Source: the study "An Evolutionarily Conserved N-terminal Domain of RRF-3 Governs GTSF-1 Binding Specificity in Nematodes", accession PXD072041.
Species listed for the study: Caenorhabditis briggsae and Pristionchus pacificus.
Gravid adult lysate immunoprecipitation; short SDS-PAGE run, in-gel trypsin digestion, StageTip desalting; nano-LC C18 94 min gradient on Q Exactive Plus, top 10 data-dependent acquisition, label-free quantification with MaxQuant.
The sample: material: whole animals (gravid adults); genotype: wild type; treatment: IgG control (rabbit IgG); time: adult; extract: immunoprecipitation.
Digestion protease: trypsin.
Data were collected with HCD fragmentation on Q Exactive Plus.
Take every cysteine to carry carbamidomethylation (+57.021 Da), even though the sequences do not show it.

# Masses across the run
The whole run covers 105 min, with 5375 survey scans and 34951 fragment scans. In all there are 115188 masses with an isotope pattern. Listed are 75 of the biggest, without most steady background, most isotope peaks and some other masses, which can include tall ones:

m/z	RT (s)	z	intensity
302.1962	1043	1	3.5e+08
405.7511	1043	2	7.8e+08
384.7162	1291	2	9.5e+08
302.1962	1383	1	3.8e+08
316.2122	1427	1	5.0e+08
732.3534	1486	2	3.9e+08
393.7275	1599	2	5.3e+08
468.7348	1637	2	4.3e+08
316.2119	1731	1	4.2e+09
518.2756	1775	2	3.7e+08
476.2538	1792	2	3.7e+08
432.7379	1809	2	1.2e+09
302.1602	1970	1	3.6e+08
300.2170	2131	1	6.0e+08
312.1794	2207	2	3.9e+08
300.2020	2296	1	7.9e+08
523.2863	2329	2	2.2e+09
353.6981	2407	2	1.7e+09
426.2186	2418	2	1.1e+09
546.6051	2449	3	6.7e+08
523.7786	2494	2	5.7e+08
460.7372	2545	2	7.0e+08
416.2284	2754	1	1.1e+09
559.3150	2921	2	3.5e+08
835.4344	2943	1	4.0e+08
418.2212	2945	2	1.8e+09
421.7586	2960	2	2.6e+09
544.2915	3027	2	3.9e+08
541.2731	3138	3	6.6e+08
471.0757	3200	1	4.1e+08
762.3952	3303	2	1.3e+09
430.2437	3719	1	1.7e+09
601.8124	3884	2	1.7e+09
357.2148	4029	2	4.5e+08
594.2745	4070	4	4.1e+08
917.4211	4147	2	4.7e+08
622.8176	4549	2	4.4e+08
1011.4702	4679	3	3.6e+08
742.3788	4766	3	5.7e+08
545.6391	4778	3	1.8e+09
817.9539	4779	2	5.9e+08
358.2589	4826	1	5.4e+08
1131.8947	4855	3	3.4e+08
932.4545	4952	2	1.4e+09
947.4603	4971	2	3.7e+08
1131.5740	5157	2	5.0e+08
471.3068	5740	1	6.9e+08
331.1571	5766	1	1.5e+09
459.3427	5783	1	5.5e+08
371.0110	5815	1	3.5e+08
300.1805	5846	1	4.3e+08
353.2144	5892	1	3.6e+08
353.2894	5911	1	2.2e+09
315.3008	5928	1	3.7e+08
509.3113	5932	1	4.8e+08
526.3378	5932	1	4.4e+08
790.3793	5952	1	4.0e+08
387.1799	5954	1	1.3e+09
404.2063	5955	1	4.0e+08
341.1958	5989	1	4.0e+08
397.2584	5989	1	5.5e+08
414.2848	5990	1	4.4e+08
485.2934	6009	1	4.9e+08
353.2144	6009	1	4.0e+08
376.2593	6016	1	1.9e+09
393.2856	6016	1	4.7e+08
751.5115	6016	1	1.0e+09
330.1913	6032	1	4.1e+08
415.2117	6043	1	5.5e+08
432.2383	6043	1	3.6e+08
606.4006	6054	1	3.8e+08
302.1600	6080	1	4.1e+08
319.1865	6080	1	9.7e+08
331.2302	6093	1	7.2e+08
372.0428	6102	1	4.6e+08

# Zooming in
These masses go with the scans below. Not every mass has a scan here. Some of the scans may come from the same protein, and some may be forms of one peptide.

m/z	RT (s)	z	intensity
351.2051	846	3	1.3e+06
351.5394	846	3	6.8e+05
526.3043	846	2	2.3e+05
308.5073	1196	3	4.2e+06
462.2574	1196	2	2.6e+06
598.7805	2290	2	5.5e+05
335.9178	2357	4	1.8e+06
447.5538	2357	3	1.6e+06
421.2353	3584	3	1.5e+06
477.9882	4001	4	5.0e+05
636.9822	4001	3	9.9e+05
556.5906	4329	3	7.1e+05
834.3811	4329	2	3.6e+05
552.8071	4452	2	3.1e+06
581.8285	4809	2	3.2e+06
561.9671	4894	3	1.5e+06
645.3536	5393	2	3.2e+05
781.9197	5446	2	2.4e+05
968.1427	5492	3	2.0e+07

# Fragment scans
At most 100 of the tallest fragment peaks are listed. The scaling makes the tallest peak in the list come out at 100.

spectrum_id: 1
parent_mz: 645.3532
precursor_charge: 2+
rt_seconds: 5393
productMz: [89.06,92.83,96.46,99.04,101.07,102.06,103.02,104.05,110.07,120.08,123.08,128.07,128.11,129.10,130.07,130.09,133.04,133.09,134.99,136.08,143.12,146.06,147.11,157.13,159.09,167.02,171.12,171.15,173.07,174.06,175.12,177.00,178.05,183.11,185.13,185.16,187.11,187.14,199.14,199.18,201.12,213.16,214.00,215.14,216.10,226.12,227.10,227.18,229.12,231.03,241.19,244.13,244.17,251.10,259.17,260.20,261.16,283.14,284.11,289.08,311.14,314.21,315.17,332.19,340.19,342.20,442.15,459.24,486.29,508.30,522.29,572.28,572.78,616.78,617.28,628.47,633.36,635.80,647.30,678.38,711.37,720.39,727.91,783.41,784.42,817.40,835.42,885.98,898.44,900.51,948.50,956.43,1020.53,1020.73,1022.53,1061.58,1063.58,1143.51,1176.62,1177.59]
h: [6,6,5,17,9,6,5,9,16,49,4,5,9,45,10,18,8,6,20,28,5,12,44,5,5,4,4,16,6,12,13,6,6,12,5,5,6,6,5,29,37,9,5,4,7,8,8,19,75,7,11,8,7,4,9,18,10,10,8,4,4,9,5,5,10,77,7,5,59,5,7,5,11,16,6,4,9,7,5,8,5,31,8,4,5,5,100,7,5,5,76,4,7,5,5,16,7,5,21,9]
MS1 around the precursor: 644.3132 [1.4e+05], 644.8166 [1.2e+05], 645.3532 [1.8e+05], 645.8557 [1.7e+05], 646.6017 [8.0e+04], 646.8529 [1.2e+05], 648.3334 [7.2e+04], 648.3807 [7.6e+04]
Candidate peptides:
* LDILDSFPELK	99%
From: Adenylosuccinate synthetase (WBGene00277420, A0A2A6CAM0, Pristionchus pacificus)
Identified fragments:
  102.06 imm. E
  120.08 imm. F
  129.10 y1-H2O
  130.09 y1-NH3
  147.11 y1
  199.18 IL-CO internal
  201.12 a2
  227.10 PE internal
  227.18 IL internal
  229.12 b2
  260.20 y2
  314.21 a3
  340.19 PEL internal
  342.20 b3
  486.29 y4
  522.29 y9-H2O 2+
  633.36 y5
  720.39 y6
  835.42 y7
  948.50 y8
  1061.58 y9
  1176.62 y10

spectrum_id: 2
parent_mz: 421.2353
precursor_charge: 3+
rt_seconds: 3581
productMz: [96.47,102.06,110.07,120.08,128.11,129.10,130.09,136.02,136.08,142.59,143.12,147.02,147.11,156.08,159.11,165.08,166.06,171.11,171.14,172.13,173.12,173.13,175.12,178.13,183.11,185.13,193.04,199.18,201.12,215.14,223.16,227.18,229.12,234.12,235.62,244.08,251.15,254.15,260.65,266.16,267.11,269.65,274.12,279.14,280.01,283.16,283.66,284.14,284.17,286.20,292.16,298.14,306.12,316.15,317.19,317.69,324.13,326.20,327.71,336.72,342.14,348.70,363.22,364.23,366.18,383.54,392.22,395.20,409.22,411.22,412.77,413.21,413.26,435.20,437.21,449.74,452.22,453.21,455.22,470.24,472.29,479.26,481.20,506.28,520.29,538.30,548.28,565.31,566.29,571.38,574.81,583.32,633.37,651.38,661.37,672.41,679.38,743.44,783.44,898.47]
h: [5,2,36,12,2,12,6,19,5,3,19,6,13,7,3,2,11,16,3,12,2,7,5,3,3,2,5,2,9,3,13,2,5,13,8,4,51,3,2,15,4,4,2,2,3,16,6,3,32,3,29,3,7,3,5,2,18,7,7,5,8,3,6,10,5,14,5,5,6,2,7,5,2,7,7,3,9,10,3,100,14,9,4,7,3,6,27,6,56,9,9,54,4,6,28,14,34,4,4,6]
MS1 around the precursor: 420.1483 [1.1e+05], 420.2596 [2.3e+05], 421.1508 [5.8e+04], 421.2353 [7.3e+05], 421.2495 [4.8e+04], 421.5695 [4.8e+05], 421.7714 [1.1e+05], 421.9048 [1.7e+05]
Candidate peptides:
* LHIDSLLGEHK	99%
From: Nol-5 (WBGene00111398, A0A2A6C4Z1, Pristionchus pacificus)
Identified fragments:
  102.06 imm. E
  110.07 imm. H
  129.10 y1-H2O
  130.09 y1-NH3
  142.59 y2 2+
  143.12 LG-CO internal
  147.11 y1
  171.11 LG internal
  173.13 SL-CO internal
  183.11 SL-H2O internal
  199.18 LL-CO internal
  201.12 SL internal
  223.16 a2
  227.18 LL internal
  229.12 ID internal
  235.62 y4 2+
  251.15 b2
  266.16 y2-H2O
  267.11 EH internal
  283.16 y5-H2O 2+
  284.17 y2
  292.16 y5 2+
  298.14 IDS-H2O internal
  306.12 GEH-H2O internal
  316.15 IDS internal
  324.13 GEH internal
  348.70 y6 2+
  364.23 b3
  366.18 HID internal
  383.54 y10 3+
  392.22 y7 2+
  395.20 y3-H2O
  413.21 y3
  437.21 LGEH internal
  449.74 y8 2+
  452.22 y4-H2O
  453.21 y4-NH3
  470.24 y4
  479.26 b4
  506.28 y9 2+
  538.30 a5
  548.28 b5-H2O
  565.31 y5-H2O
  566.29 b5
  574.81 y10 2+
  583.32 y5
  651.38 a6
  661.37 b6-H2O
  679.38 b6
  783.44 y7
  898.47 y8

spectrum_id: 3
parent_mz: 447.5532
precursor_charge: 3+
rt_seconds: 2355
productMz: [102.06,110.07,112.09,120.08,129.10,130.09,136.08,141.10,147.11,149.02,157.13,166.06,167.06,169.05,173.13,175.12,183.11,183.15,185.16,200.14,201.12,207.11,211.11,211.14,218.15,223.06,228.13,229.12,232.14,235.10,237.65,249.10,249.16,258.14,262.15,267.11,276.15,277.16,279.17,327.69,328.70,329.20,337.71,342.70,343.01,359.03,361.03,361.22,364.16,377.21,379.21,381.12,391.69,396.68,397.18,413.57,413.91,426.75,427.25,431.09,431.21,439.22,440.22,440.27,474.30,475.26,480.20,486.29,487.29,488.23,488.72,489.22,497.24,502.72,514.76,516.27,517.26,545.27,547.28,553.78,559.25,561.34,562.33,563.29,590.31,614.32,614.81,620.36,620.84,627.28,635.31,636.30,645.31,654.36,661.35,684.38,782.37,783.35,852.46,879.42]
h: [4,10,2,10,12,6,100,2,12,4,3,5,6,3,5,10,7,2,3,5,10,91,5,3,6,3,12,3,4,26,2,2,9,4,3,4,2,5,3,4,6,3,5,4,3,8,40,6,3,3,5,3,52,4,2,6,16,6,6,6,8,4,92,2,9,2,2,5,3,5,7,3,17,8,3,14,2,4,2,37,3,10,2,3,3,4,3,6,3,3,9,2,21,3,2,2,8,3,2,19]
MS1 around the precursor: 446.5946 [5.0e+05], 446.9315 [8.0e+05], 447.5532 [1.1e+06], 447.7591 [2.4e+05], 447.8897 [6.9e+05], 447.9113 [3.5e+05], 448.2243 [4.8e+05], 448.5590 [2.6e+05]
Candidate peptides:
* AYLNPHEHFGR	99%
From: Uncharacterized protein (WBGene00304481, A0A8R1Z673, Pristionchus pacificus)
Identified fragments:
  102.06 imm. E
  110.07 imm. H
  112.09 imm. R-NH3
  120.08 imm. F
  136.08 imm. Y
  175.12 y1
  200.14 LN-CO internal
  207.11 a2
  228.13 LN internal
  232.14 y2
  235.10 b2
  249.10 HE-H2O internal
  249.16 YL-CO internal
  267.11 HE internal
  277.16 YL internal
  379.21 y3
  391.69 y6 2+
  431.21 y7-H2O 2+
  440.22 y7 2+
  488.23 y8-H2O 2+
  488.72 y8-NH3 2+
  497.24 y8 2+
  516.27 y4
  545.27 y9-NH3 2+
  553.78 y9 2+
  635.31 y10 2+
  645.31 y5
  782.37 y6
  879.42 y7

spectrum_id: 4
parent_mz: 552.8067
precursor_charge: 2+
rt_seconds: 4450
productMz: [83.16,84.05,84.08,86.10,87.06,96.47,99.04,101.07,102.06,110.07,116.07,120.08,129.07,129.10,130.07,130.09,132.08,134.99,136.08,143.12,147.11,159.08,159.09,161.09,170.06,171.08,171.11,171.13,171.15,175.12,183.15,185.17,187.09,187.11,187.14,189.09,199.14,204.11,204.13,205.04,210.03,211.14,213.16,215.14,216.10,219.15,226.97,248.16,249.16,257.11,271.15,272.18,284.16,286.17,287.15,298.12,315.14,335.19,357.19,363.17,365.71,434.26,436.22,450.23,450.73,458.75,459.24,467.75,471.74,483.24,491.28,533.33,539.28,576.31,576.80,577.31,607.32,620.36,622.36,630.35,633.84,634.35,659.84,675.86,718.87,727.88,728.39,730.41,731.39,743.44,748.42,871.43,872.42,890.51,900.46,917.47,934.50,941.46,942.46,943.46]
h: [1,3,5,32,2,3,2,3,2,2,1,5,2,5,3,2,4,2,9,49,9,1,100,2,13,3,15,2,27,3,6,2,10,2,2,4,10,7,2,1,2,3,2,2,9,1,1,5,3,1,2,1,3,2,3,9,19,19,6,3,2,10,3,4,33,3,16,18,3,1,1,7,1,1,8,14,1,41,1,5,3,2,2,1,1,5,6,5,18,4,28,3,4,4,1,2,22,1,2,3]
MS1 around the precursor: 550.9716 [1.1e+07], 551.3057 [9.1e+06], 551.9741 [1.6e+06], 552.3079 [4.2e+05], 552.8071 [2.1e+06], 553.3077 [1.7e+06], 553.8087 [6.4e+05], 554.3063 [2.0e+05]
Candidate peptides:
* GLWQSVVSTK	99%
From: Uncharacterized protein (WBGene00304481, A0A8R1Z673, Pristionchus pacificus)
Identified fragments:
  84.05 imm. Q-NH3
  84.08 imm. K-NH3
  86.10 imm. L/I
  101.07 imm. Q
  129.10 y1-H2O
  130.09 y1-NH3
  143.12 a2
  147.11 y1
  159.09 imm. W
  161.09 ST-CO internal
  171.08 ST-H2O internal
  171.11 b2
  171.15 VV-CO internal
  187.11 SV internal
  189.09 ST internal
  199.14 VV internal
  216.10 QS internal
  248.16 y2
  286.17 SVV internal
  287.15 WQ-CO internal
  315.14 WQ internal
  335.19 y3
  357.19 b3
  365.71 y7-H2O 2+
  434.26 y4
  458.75 y8-H2O 2+
  459.24 y8-NH3 2+
  467.75 y8 2+
  533.33 y5
  620.36 y6
  730.41 y7-H2O
  731.39 y7-NH3
  748.42 y7
  917.47 y8-NH3
  934.50 y8

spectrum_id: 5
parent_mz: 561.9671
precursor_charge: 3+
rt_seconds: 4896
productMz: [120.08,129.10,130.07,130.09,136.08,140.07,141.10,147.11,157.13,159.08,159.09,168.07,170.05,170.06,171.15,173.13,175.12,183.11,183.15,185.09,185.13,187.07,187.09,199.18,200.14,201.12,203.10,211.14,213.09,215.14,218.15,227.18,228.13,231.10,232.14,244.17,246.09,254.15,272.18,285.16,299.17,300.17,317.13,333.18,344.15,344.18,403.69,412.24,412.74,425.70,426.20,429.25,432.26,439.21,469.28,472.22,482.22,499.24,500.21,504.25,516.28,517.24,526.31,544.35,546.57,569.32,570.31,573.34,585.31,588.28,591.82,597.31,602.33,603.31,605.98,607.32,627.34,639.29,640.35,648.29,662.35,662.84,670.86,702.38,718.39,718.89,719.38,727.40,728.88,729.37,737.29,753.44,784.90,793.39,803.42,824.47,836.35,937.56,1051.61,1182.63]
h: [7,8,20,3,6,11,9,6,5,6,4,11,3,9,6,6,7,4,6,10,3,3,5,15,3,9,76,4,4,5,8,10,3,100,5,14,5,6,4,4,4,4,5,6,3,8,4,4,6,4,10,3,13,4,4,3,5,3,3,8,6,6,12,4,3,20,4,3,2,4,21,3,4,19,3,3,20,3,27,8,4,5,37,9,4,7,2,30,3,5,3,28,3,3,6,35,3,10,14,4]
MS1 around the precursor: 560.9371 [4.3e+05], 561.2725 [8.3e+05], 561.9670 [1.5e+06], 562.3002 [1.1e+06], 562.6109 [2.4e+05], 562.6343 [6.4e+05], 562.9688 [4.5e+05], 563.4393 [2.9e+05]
Candidate peptides:
* TELSAMNLALAHSLGR	99%
From: Nol-5 (WBGene00111398, A0A2A6C4Z1, Pristionchus pacificus)
Identified fragments:
  157.13 LA-CO internal
  159.08 SA internal
  173.13 LS-CO internal
  175.12 y1
  183.11 LS-H2O internal
  185.13 LA internal
  200.14 NL-CO internal
  201.12 LS internal
  203.10 a2
  213.09 b2-H2O
  228.13 NL internal
  231.10 b2
  232.14 y2
  246.09 MN internal
  285.16 y5 2+
  299.17 NLA internal
  317.13 AMN internal
  344.18 b3
  412.74 y8 2+
  432.26 y4
  469.28 y9 2+
  526.31 y10 2+
  569.32 y5
  591.82 y11 2+
  627.34 y12 2+
  640.35 y6
  662.35 y13-NH3 2+
  662.84 y13-NH3 2+ isotope
  670.86 y13 2+
  718.39 y14-H2O 2+
  718.89 y14-NH3 2+
  727.40 y14 2+
  753.44 y7
  824.47 y8
  937.56 y9
  1051.61 y10

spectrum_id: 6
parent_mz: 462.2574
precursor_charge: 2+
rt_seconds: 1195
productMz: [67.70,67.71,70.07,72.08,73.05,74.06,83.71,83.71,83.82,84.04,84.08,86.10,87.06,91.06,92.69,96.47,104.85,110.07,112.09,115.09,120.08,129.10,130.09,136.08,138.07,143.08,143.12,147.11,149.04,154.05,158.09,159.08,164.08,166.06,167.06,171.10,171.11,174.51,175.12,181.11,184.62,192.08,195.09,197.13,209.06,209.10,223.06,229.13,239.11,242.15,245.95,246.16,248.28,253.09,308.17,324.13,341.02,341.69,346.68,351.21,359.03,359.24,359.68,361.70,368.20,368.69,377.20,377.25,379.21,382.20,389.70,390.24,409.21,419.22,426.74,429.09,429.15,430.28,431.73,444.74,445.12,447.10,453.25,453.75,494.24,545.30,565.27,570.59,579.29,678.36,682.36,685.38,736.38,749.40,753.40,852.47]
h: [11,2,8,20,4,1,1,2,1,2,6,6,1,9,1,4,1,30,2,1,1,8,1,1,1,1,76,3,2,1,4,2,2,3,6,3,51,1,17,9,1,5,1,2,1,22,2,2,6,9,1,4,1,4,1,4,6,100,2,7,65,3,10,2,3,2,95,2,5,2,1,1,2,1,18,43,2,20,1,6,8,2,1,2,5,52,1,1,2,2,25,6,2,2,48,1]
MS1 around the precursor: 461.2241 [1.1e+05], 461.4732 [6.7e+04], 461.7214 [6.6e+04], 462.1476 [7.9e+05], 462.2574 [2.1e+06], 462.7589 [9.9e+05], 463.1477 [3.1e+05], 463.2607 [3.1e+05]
Candidate peptides:
* AVAHDALAR	99%
From: Uncharacterized protein (WBGene00304481, A0A8R1Z673, Pristionchus pacificus)
Identified fragments:
  72.08 imm. V
  86.10 imm. L/I
  110.07 imm. H
  112.09 imm. R-NH3
  143.12 a2
  158.09 y1-NH3
  171.11 b2
  175.12 y1
  181.11 AH-CO internal
  209.10 AH internal
  229.13 y2-NH3
  242.15 b3
  246.16 y2
  253.09 HD internal
  308.17 VAH internal
  324.13 AHD internal
  341.69 y6 2+
  351.21 a4
  359.24 y3
  368.20 y7-H2O 2+
  368.69 y7-NH3 2+
  377.20 y7 2+
  379.21 b4
  426.74 y8 2+
  430.28 y4
  453.25 precursor-H2O 2+
  453.75 precursor-NH3 2+
  494.24 b5
  545.30 y5
  565.27 b6
  678.36 b7
  682.36 y6
  736.38 y7-NH3
  749.40 b8
  753.40 y7
  852.47 y8

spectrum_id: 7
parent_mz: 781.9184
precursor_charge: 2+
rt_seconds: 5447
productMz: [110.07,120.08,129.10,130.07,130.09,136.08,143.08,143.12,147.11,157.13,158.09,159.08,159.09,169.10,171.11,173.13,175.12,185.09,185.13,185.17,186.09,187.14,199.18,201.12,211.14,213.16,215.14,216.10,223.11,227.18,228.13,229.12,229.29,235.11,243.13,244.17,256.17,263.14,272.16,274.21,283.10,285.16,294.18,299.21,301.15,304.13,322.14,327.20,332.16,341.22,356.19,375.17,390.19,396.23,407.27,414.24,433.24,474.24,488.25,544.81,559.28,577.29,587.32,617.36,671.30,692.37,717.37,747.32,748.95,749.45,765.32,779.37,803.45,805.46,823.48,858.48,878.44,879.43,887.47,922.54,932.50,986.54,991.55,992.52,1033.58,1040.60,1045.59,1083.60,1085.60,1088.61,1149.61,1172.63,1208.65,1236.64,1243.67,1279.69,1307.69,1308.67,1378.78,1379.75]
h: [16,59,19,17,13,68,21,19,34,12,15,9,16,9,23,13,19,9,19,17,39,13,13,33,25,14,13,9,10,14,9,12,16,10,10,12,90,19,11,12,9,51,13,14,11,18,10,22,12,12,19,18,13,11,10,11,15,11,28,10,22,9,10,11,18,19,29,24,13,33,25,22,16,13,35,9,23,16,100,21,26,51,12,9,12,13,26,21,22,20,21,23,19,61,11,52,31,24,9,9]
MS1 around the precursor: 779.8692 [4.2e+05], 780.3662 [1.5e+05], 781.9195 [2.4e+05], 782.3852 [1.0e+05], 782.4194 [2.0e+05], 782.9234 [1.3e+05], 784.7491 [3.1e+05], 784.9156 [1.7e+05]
Candidate peptides:
* AALASYVGIYM(ox)LFK	99%
From: Uncharacterized protein (WBGene00304481, A0A8R1Z673, Pristionchus pacificus)
Identified fragments:
  120.08 imm. F
  129.10 y1-H2O
  130.09 y1-NH3
  136.08 imm. Y
  143.08 b2
  147.11 y1
  256.17 b3
  272.16 LAS internal
  294.18 y2
  299.21 a4
  304.13 ASY-H2O internal
  322.14 ASY internal
  327.20 b4
  396.23 b5-H2O
  407.27 y3
  414.24 b5
  433.24 YVGI internal
  559.28 b6-H2O
  717.37 y5
  823.48 y7-CH4SO
  887.47 y7
  922.54 y8-CH4SO
  986.54 y8
  1085.60 y9-CH4SO
  1149.61 y9
  1172.63 y10-CH4SO
  1236.64 y10
  1243.67 y11-CH4SO

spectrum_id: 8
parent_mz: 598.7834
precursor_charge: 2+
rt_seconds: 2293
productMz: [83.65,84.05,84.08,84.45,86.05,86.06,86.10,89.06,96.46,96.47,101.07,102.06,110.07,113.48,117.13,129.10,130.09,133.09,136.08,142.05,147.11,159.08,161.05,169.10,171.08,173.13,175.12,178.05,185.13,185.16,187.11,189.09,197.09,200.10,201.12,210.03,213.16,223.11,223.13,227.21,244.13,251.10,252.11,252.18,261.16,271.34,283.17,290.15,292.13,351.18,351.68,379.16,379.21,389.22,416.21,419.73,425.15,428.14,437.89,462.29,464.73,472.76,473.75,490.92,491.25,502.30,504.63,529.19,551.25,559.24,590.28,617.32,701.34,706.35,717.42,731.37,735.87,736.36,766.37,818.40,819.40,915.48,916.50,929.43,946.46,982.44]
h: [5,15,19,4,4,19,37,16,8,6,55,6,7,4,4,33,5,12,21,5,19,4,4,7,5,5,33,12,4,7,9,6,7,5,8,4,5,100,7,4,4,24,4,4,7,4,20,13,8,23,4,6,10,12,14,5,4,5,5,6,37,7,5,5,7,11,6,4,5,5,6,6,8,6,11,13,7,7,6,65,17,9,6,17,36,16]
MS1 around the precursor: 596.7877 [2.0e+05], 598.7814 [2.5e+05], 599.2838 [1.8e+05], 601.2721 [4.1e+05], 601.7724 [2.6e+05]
Candidate peptides:
* SYQSNDIVDR	99%
From: Innexin (WBGene00273367, A0A2A6C7W7, Pristionchus pacificus)
Identified fragments:
  84.05 imm. Q-NH3
  86.10 imm. L/I
  101.07 imm. Q
  136.08 imm. Y
  175.12 y1
  185.16 IV-CO internal
  213.16 IV internal
  223.11 a2
  251.10 b2
  290.15 y2
  292.13 YQ internal
  379.16 b3
  389.22 y3
  464.73 y8-H2O 2+
  502.30 y4
  617.32 y5
  731.37 y6
  818.40 y7
  929.43 y8-NH3
  946.46 y8

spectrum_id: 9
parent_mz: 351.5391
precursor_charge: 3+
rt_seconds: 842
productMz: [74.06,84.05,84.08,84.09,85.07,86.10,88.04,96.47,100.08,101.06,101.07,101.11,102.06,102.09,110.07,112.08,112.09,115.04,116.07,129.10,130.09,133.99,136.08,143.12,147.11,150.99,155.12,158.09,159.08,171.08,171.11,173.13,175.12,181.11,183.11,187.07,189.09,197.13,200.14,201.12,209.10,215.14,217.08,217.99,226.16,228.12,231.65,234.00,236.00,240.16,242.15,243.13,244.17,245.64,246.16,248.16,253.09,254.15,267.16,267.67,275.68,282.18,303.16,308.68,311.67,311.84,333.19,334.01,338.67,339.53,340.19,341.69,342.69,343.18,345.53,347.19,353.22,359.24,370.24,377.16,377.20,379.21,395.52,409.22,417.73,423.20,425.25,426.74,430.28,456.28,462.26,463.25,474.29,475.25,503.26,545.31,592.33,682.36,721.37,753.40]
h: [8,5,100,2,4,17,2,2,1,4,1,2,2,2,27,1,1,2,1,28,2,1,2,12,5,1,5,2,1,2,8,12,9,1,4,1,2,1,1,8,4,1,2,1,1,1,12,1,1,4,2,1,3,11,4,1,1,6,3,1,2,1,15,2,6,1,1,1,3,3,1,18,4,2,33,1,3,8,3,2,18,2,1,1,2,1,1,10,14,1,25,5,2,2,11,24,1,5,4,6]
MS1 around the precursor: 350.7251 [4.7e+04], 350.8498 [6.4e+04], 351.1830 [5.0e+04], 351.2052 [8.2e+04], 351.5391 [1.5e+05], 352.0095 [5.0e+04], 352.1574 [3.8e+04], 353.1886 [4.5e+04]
Candidate peptides:
* KAVAHDALAR isolated at M+1	99%
From: Uncharacterized protein (WBGene00304481, A0A8R1Z673, Pristionchus pacificus)
Identified fragments:
  84.08 imm. K-NH3
  86.10 imm. L/I
  88.04 imm. D
  101.11 a1
  110.07 imm. H
  112.09 imm. R-NH3
  143.12 AV-CO internal
  158.09 y1-NH3
  159.08 DA-CO internal
  171.11 AV internal
  175.12 y1
  181.11 AH-CO internal
  183.11 b2-NH3
  187.07 DA internal
  200.14 b2
  209.10 AH internal
  242.15 AVA internal
  245.64 b5-NH3 2+
  246.16 y2
  253.09 HD internal
  254.15 b5 2+
  282.18 b3-NH3
  303.16 b6-NH3 2+
  311.67 b6 2+
  338.67 b7-NH3 2+
  341.69 y6 2+
  345.53 precursor-NH3 3+
  347.19 b7 2+
  353.22 b4-NH3
  359.24 y3
  370.24 b4
  377.20 y7 2+
  379.21 AVAH internal
  417.73 y8-H2O 2+
  423.20 VAHD internal
  426.74 y8 2+
  430.28 y4
  462.26 y9 2+
  545.31 y5
  682.36 y6
  753.40 y7

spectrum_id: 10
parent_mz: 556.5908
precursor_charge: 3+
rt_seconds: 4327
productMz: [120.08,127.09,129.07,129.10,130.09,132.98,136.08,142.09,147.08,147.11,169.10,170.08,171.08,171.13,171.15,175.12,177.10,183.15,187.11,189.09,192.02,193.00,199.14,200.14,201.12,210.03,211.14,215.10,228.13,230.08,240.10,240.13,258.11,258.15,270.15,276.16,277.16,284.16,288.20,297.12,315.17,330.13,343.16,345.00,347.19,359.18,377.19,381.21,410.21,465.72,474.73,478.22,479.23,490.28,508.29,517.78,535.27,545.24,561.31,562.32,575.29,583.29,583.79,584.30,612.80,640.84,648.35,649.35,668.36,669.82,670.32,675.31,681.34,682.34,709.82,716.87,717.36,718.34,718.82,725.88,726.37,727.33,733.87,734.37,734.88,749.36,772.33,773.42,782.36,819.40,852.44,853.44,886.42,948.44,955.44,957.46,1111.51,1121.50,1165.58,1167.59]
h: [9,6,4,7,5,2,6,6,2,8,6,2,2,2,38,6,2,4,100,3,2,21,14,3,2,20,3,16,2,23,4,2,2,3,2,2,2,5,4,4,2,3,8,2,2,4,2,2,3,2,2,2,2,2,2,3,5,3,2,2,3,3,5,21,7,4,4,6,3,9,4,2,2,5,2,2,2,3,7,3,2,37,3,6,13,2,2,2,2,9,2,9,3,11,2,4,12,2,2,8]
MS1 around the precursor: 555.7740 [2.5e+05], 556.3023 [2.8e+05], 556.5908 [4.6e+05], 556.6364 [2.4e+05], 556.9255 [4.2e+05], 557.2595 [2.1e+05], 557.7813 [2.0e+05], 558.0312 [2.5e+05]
Candidate peptides:
* DVDNIYEHFSTAEK	99%
From: Nol-5 (WBGene00111398, A0A2A6C4Z1, Pristionchus pacificus)
Identified fragments:
  120.08 imm. F
  129.10 y1-H2O
  130.09 y1-NH3
  136.08 imm. Y
  147.11 y1
  171.08 ST-H2O internal
  187.11 a2
  189.09 ST internal
  200.14 NI-CO internal
  215.10 b2
  228.13 NI internal
  230.08 DN internal
  258.15 y2-H2O
  276.16 y2
  277.16 IY internal
  330.13 b3
  343.16 DNI internal
  347.19 y3
  410.21 y7 2+
  465.72 y8-H2O 2+
  474.73 y8 2+
  535.27 y5
  612.80 y10 2+
  669.82 y11 2+
  682.34 y6
  718.34 y12-H2O 2+
  718.82 y12-NH3 2+
  727.33 y12 2+
  819.40 y7
  948.44 y8
  1111.51 y9

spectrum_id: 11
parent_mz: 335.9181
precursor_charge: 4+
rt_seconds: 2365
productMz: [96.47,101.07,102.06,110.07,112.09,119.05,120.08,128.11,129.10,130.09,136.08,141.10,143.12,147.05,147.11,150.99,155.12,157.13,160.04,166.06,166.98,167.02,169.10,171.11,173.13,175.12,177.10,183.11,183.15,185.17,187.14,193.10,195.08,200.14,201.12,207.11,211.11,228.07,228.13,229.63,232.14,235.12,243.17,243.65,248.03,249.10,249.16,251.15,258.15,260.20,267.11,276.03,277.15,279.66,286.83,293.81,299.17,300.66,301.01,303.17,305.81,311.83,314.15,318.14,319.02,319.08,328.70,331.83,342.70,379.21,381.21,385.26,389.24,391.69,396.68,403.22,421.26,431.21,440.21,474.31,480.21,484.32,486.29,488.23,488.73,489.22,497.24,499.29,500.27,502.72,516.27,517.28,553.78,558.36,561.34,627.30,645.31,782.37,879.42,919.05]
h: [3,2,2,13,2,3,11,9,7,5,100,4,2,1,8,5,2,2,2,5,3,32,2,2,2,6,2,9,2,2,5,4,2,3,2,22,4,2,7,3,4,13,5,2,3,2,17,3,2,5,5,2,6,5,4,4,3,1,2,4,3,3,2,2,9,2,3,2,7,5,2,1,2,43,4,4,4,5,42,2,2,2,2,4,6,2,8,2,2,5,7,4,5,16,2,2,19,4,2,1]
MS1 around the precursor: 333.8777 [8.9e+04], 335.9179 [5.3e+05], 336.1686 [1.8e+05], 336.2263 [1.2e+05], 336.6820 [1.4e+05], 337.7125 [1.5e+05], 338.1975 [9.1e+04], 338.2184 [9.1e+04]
The same neutral mass as scan 3, at another charge and at about the same time. Recurring here: scan 3's y4, y5, y6, y6 2+, y7, y7 2+, y8 2+ and y9 2+.
Candidate peptides:
* AYLNPHEHFGR	99%
From: Uncharacterized protein (WBGene00304481, A0A8R1Z673, Pristionchus pacificus)
Identified fragments:
  102.06 imm. E
  110.07 imm. H
  112.09 imm. R-NH3
  120.08 imm. F
  136.08 imm. Y
  175.12 y1
  200.14 LN-CO internal
  207.11 a2
  228.13 LN internal
  232.14 y2
  235.12 PH internal
  249.10 HE-H2O internal
  249.16 YL-CO internal
  267.11 HE internal
  277.15 YL internal
  293.81 y7 3+
  314.15 y5-H2O 2+
  331.83 y8 3+
  379.21 y3
  391.69 y6 2+
  431.21 y7-H2O 2+
  440.21 y7 2+
  488.23 y8-H2O 2+
  488.73 y8-NH3 2+
  497.24 y8 2+
  516.27 y4
  553.78 y9 2+
  627.30 y5-H2O
  645.31 y5
  782.37 y6
  879.42 y7

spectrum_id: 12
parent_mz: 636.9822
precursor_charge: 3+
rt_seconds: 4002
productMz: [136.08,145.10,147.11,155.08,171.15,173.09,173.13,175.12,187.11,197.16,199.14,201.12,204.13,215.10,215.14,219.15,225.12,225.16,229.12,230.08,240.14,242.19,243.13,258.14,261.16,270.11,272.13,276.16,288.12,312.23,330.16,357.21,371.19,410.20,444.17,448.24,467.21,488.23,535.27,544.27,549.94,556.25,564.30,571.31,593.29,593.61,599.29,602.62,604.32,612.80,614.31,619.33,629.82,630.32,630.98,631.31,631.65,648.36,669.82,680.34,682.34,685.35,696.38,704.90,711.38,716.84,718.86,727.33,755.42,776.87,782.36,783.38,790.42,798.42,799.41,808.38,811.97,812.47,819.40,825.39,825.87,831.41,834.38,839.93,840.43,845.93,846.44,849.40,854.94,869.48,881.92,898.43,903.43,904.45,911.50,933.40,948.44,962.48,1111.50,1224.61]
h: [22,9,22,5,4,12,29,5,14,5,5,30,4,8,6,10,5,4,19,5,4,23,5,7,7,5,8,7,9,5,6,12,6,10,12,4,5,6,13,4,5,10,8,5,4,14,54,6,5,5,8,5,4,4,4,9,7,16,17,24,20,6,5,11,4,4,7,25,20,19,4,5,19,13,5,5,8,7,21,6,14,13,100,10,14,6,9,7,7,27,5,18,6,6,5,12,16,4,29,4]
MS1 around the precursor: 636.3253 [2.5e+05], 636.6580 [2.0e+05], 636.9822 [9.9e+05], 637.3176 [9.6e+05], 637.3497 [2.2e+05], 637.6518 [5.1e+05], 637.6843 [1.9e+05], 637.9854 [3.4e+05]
Against scan 10, this peptide measures about 241.17 Da heavier. The peaks in common include that scan's y6, y7, y7 2+, y8, y9, y10 2+, y11 2+ and y12 2+. Shifted by that mass: that scan's b3 to 571.31 (b5 here).
Candidate peptides:
* LKDVDNIYEHFSTAEK	99%
From: Nol-5 (WBGene00111398, A0A2A6C4Z1, Pristionchus pacificus)
Identified fragments:
  136.08 imm. Y
  145.10 TA-CO internal
  147.11 y1
  155.08 TA-H2O internal
  173.09 TA internal
  187.11 DV-CO internal
  215.10 DV internal
  225.16 b2-NH3
  230.08 DN internal
  242.19 b2
  258.14 y2-H2O
  276.16 y2
  330.16 y3-NH3
  357.21 b3
  410.20 y7 2+
  444.17 DVDN internal
  448.24 y4
  535.27 y5
  556.25 y9 2+
  571.31 b5
  599.29 y15 3+
  612.80 y10 2+
  614.31 b10 2+
  630.98 precursor-H2O 3+
  631.31 precursor-NH3 3+
  669.82 y11 2+
  682.34 y6
  685.35 b6
  727.33 y12 2+
  776.87 y13 2+
  819.40 y7
  825.39 y14-H2O 2+
  825.87 y14-NH3 2+
  834.38 y14 2+
  881.92 b15 2+
  898.43 y15 2+
  948.44 y8
  1111.50 y9

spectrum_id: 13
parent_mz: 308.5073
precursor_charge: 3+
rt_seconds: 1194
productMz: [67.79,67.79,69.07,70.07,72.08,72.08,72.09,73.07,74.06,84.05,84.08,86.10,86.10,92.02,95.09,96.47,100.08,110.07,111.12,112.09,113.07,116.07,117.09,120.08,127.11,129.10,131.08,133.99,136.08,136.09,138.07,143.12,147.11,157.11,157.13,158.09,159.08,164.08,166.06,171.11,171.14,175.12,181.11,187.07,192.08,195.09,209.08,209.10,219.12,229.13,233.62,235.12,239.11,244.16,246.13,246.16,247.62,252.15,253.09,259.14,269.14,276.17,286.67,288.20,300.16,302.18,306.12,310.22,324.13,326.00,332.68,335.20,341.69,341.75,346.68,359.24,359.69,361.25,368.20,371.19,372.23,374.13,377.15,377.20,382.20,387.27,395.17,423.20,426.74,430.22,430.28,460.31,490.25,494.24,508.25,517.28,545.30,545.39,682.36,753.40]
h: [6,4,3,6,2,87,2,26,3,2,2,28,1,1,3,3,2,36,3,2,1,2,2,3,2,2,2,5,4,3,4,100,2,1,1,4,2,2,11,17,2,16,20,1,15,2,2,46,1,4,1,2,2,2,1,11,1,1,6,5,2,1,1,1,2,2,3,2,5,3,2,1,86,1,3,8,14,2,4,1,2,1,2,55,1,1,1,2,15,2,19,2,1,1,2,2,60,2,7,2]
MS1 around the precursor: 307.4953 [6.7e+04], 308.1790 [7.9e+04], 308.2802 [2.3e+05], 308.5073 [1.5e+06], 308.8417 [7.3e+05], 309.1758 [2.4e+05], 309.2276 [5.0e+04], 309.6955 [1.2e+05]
The same neutral mass as scan 6, in a different charge state and at about the same time. Recurring here: that scan's y3, y4, y5, y6, y6 2+, y7, y7 2+ and y8 2+.
Candidate peptides:
* AVAHDALAR	99%
From: Uncharacterized protein (WBGene00304481, A0A8R1Z673, Pristionchus pacificus)
Identified fragments:
  72.08 imm. V
  86.10 imm. L/I
  110.07 imm. H
  112.09 imm. R-NH3
  143.12 a2
  157.11 y1-H2O
  158.09 y1-NH3
  159.08 DA-CO internal
  171.11 b2
  175.12 y1
  181.11 AH-CO internal
  187.07 DA internal
  209.10 AH internal
  229.13 y2-NH3
  246.16 y2
  247.62 b5 2+
  253.09 HD internal
  300.16 DAL internal
  324.13 AHD internal
  332.68 y6-H2O 2+
  341.69 y6 2+
  359.24 y3
  368.20 y7-H2O 2+
  371.19 DALA internal
  377.20 y7 2+
  395.17 AHDA internal
  423.20 VAHD internal
  426.74 y8 2+
  430.28 y4
  494.24 b5
  545.30 y5
  682.36 y6
  753.40 y7

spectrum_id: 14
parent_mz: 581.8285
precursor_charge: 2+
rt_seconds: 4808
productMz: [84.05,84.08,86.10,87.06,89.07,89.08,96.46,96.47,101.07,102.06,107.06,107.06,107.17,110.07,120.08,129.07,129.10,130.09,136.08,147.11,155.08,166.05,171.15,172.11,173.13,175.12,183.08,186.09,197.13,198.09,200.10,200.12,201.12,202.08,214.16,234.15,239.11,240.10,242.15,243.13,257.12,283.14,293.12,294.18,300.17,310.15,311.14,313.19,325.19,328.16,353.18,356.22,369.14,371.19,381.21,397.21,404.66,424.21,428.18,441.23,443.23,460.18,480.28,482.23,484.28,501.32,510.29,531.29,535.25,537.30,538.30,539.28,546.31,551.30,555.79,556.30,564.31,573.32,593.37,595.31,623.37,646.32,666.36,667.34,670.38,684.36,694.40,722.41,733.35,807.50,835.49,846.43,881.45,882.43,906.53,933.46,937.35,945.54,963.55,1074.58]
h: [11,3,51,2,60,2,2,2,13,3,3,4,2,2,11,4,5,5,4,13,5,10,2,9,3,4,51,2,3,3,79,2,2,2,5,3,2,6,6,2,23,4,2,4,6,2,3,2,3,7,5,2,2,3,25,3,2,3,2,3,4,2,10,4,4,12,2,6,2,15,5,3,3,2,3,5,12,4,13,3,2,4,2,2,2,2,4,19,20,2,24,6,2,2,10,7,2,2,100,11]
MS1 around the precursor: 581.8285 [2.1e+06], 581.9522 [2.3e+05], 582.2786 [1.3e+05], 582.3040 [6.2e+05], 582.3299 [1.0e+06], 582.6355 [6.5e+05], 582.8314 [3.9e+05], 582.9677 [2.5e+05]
Candidate peptides:
* AQGALELVSFK	99%
From: Nol-5 (WBGene00111398, A0A2A6C4Z1, Pristionchus pacificus)
Identified fragments:
  84.05 imm. E-H2O
  84.08 imm. K-NH3
  86.10 imm. L/I
  101.07 imm. Q
  102.06 imm. E
  120.08 imm. F
  129.07 GA internal
  129.10 y1-H2O
  130.09 y1-NH3
  147.11 y1
  172.11 a2
  183.08 b2-NH3
  186.09 QG internal
  200.10 b2
  239.11 b3-H2O
  240.10 b3-NH3
  242.15 GAL internal
  243.13 LE internal
  257.12 b3
  294.18 y2
  300.17 a4
  310.15 b4-H2O
  311.14 b4-NH3
  328.16 b4
  356.22 LEL internal
  371.19 GALE internal
  381.21 y3
  480.28 y4
  537.30 y10-H2O 2+
  546.31 y10 2+
  573.32 precursor-NH3 2+
  593.37 y5
  722.41 y6
  835.49 y7
  906.53 y8
  945.54 y9-H2O
  963.55 y9
  1074.58 y10-NH3

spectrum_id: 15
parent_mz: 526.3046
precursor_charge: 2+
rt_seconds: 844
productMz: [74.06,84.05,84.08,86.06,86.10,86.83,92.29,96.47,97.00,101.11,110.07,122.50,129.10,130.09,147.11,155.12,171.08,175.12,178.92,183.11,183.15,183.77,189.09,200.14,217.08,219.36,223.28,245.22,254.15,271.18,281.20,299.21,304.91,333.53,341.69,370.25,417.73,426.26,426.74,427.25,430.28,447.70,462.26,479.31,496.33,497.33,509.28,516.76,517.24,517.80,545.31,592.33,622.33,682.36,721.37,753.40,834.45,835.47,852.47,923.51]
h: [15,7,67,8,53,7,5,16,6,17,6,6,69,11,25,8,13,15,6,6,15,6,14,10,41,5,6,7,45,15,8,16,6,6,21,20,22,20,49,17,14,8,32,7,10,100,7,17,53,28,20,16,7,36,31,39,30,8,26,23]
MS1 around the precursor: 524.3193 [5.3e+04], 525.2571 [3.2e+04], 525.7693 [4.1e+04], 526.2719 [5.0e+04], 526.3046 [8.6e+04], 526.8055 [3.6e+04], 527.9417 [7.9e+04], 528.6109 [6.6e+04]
Against scan 6, this peptide measures about 128.09 Da heavier. Recurring here: that scan's y1, y4, y5, y6, y6 2+, y7, y8 and y8 2+. Moved by the same mass: that scan's b2 to 299.21 (b3 here), b3 to 370.25 (b4 here), b5 to 622.33 (b6 here).
Candidate peptides:
* KAVAHDALAR	99%
From: Uncharacterized protein (WBGene00304481, A0A8R1Z673, Pristionchus pacificus)
Identified fragments:
  84.08 imm. K-NH3
  86.10 imm. L/I
  101.11 a1
  110.07 imm. H
  175.12 y1
  183.11 b2-NH3
  200.14 b2
  281.20 b3-H2O
  299.21 b3
  341.69 y6 2+
  370.25 b4
  417.73 y8-H2O 2+
  426.74 y8 2+
  430.28 y4
  462.26 y9 2+
  517.80 precursor-NH3 2+
  545.31 y5
  622.33 b6
  682.36 y6
  753.40 y7
  834.45 y8-H2O
  852.47 y8
  923.51 y9

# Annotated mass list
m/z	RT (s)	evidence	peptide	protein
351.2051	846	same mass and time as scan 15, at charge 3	KAVAHDALAR	Uncharacterized protein (A0A8R1Z673)
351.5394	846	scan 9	KAVAHDALAR isolated at M+1	Uncharacterized protein (A0A8R1Z673)
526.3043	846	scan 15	KAVAHDALAR	Uncharacterized protein (A0A8R1Z673)
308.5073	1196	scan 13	AVAHDALAR	Uncharacterized protein (A0A8R1Z673)
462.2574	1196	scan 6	AVAHDALAR	Uncharacterized protein (A0A8R1Z673)
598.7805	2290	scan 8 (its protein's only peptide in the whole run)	SYQSNDIVDR	Innexin (A0A2A6C7W7) (rests on one peptide)
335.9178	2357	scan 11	AYLNPHEHFGR	Uncharacterized protein (A0A8R1Z673)
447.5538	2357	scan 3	AYLNPHEHFGR	Uncharacterized protein (A0A8R1Z673)
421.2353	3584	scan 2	LHIDSLLGEHK	Nol-5 (A0A2A6C4Z1)
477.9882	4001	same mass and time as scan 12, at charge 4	LKDVDNIYEHFSTAEK	Nol-5 (A0A2A6C4Z1)
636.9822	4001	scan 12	LKDVDNIYEHFSTAEK	Nol-5 (A0A2A6C4Z1)
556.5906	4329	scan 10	DVDNIYEHFSTAEK	Nol-5 (A0A2A6C4Z1)
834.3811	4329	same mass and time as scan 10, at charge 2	DVDNIYEHFSTAEK	Nol-5 (A0A2A6C4Z1)
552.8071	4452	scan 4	GLWQSVVSTK	Uncharacterized protein (A0A8R1Z673)
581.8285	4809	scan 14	AQGALELVSFK	Nol-5 (A0A2A6C4Z1)
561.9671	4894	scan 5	TELSAMNLALAHSLGR	Nol-5 (A0A2A6C4Z1)
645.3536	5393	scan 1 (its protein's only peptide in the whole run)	LDILDSFPELK	Adenylosuccinate synthetase (A0A2A6CAM0) (rests on one peptide)
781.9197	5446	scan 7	AALASYVGIYM(ox)LFK	Uncharacterized protein (A0A8R1Z673)
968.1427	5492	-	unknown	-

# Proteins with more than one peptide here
- Scans 2, 5, 10, 12 and 14: 5 peptides of Nol-5 (WBGene00111398, A0A2A6C4Z1, Pristionchus pacificus). These scans cover residues 964-990 and 1062-1088 of its 1976 residues.
- Scans 3, 4, 6, 7, 9, 11, 13 and 15: 5 peptides of Uncharacterized protein (WBGene00304481, A0A8R1Z673, Pristionchus pacificus). These scans cover residues 9-18, 20-30, 36-49 and 68-77 of its 81 residues.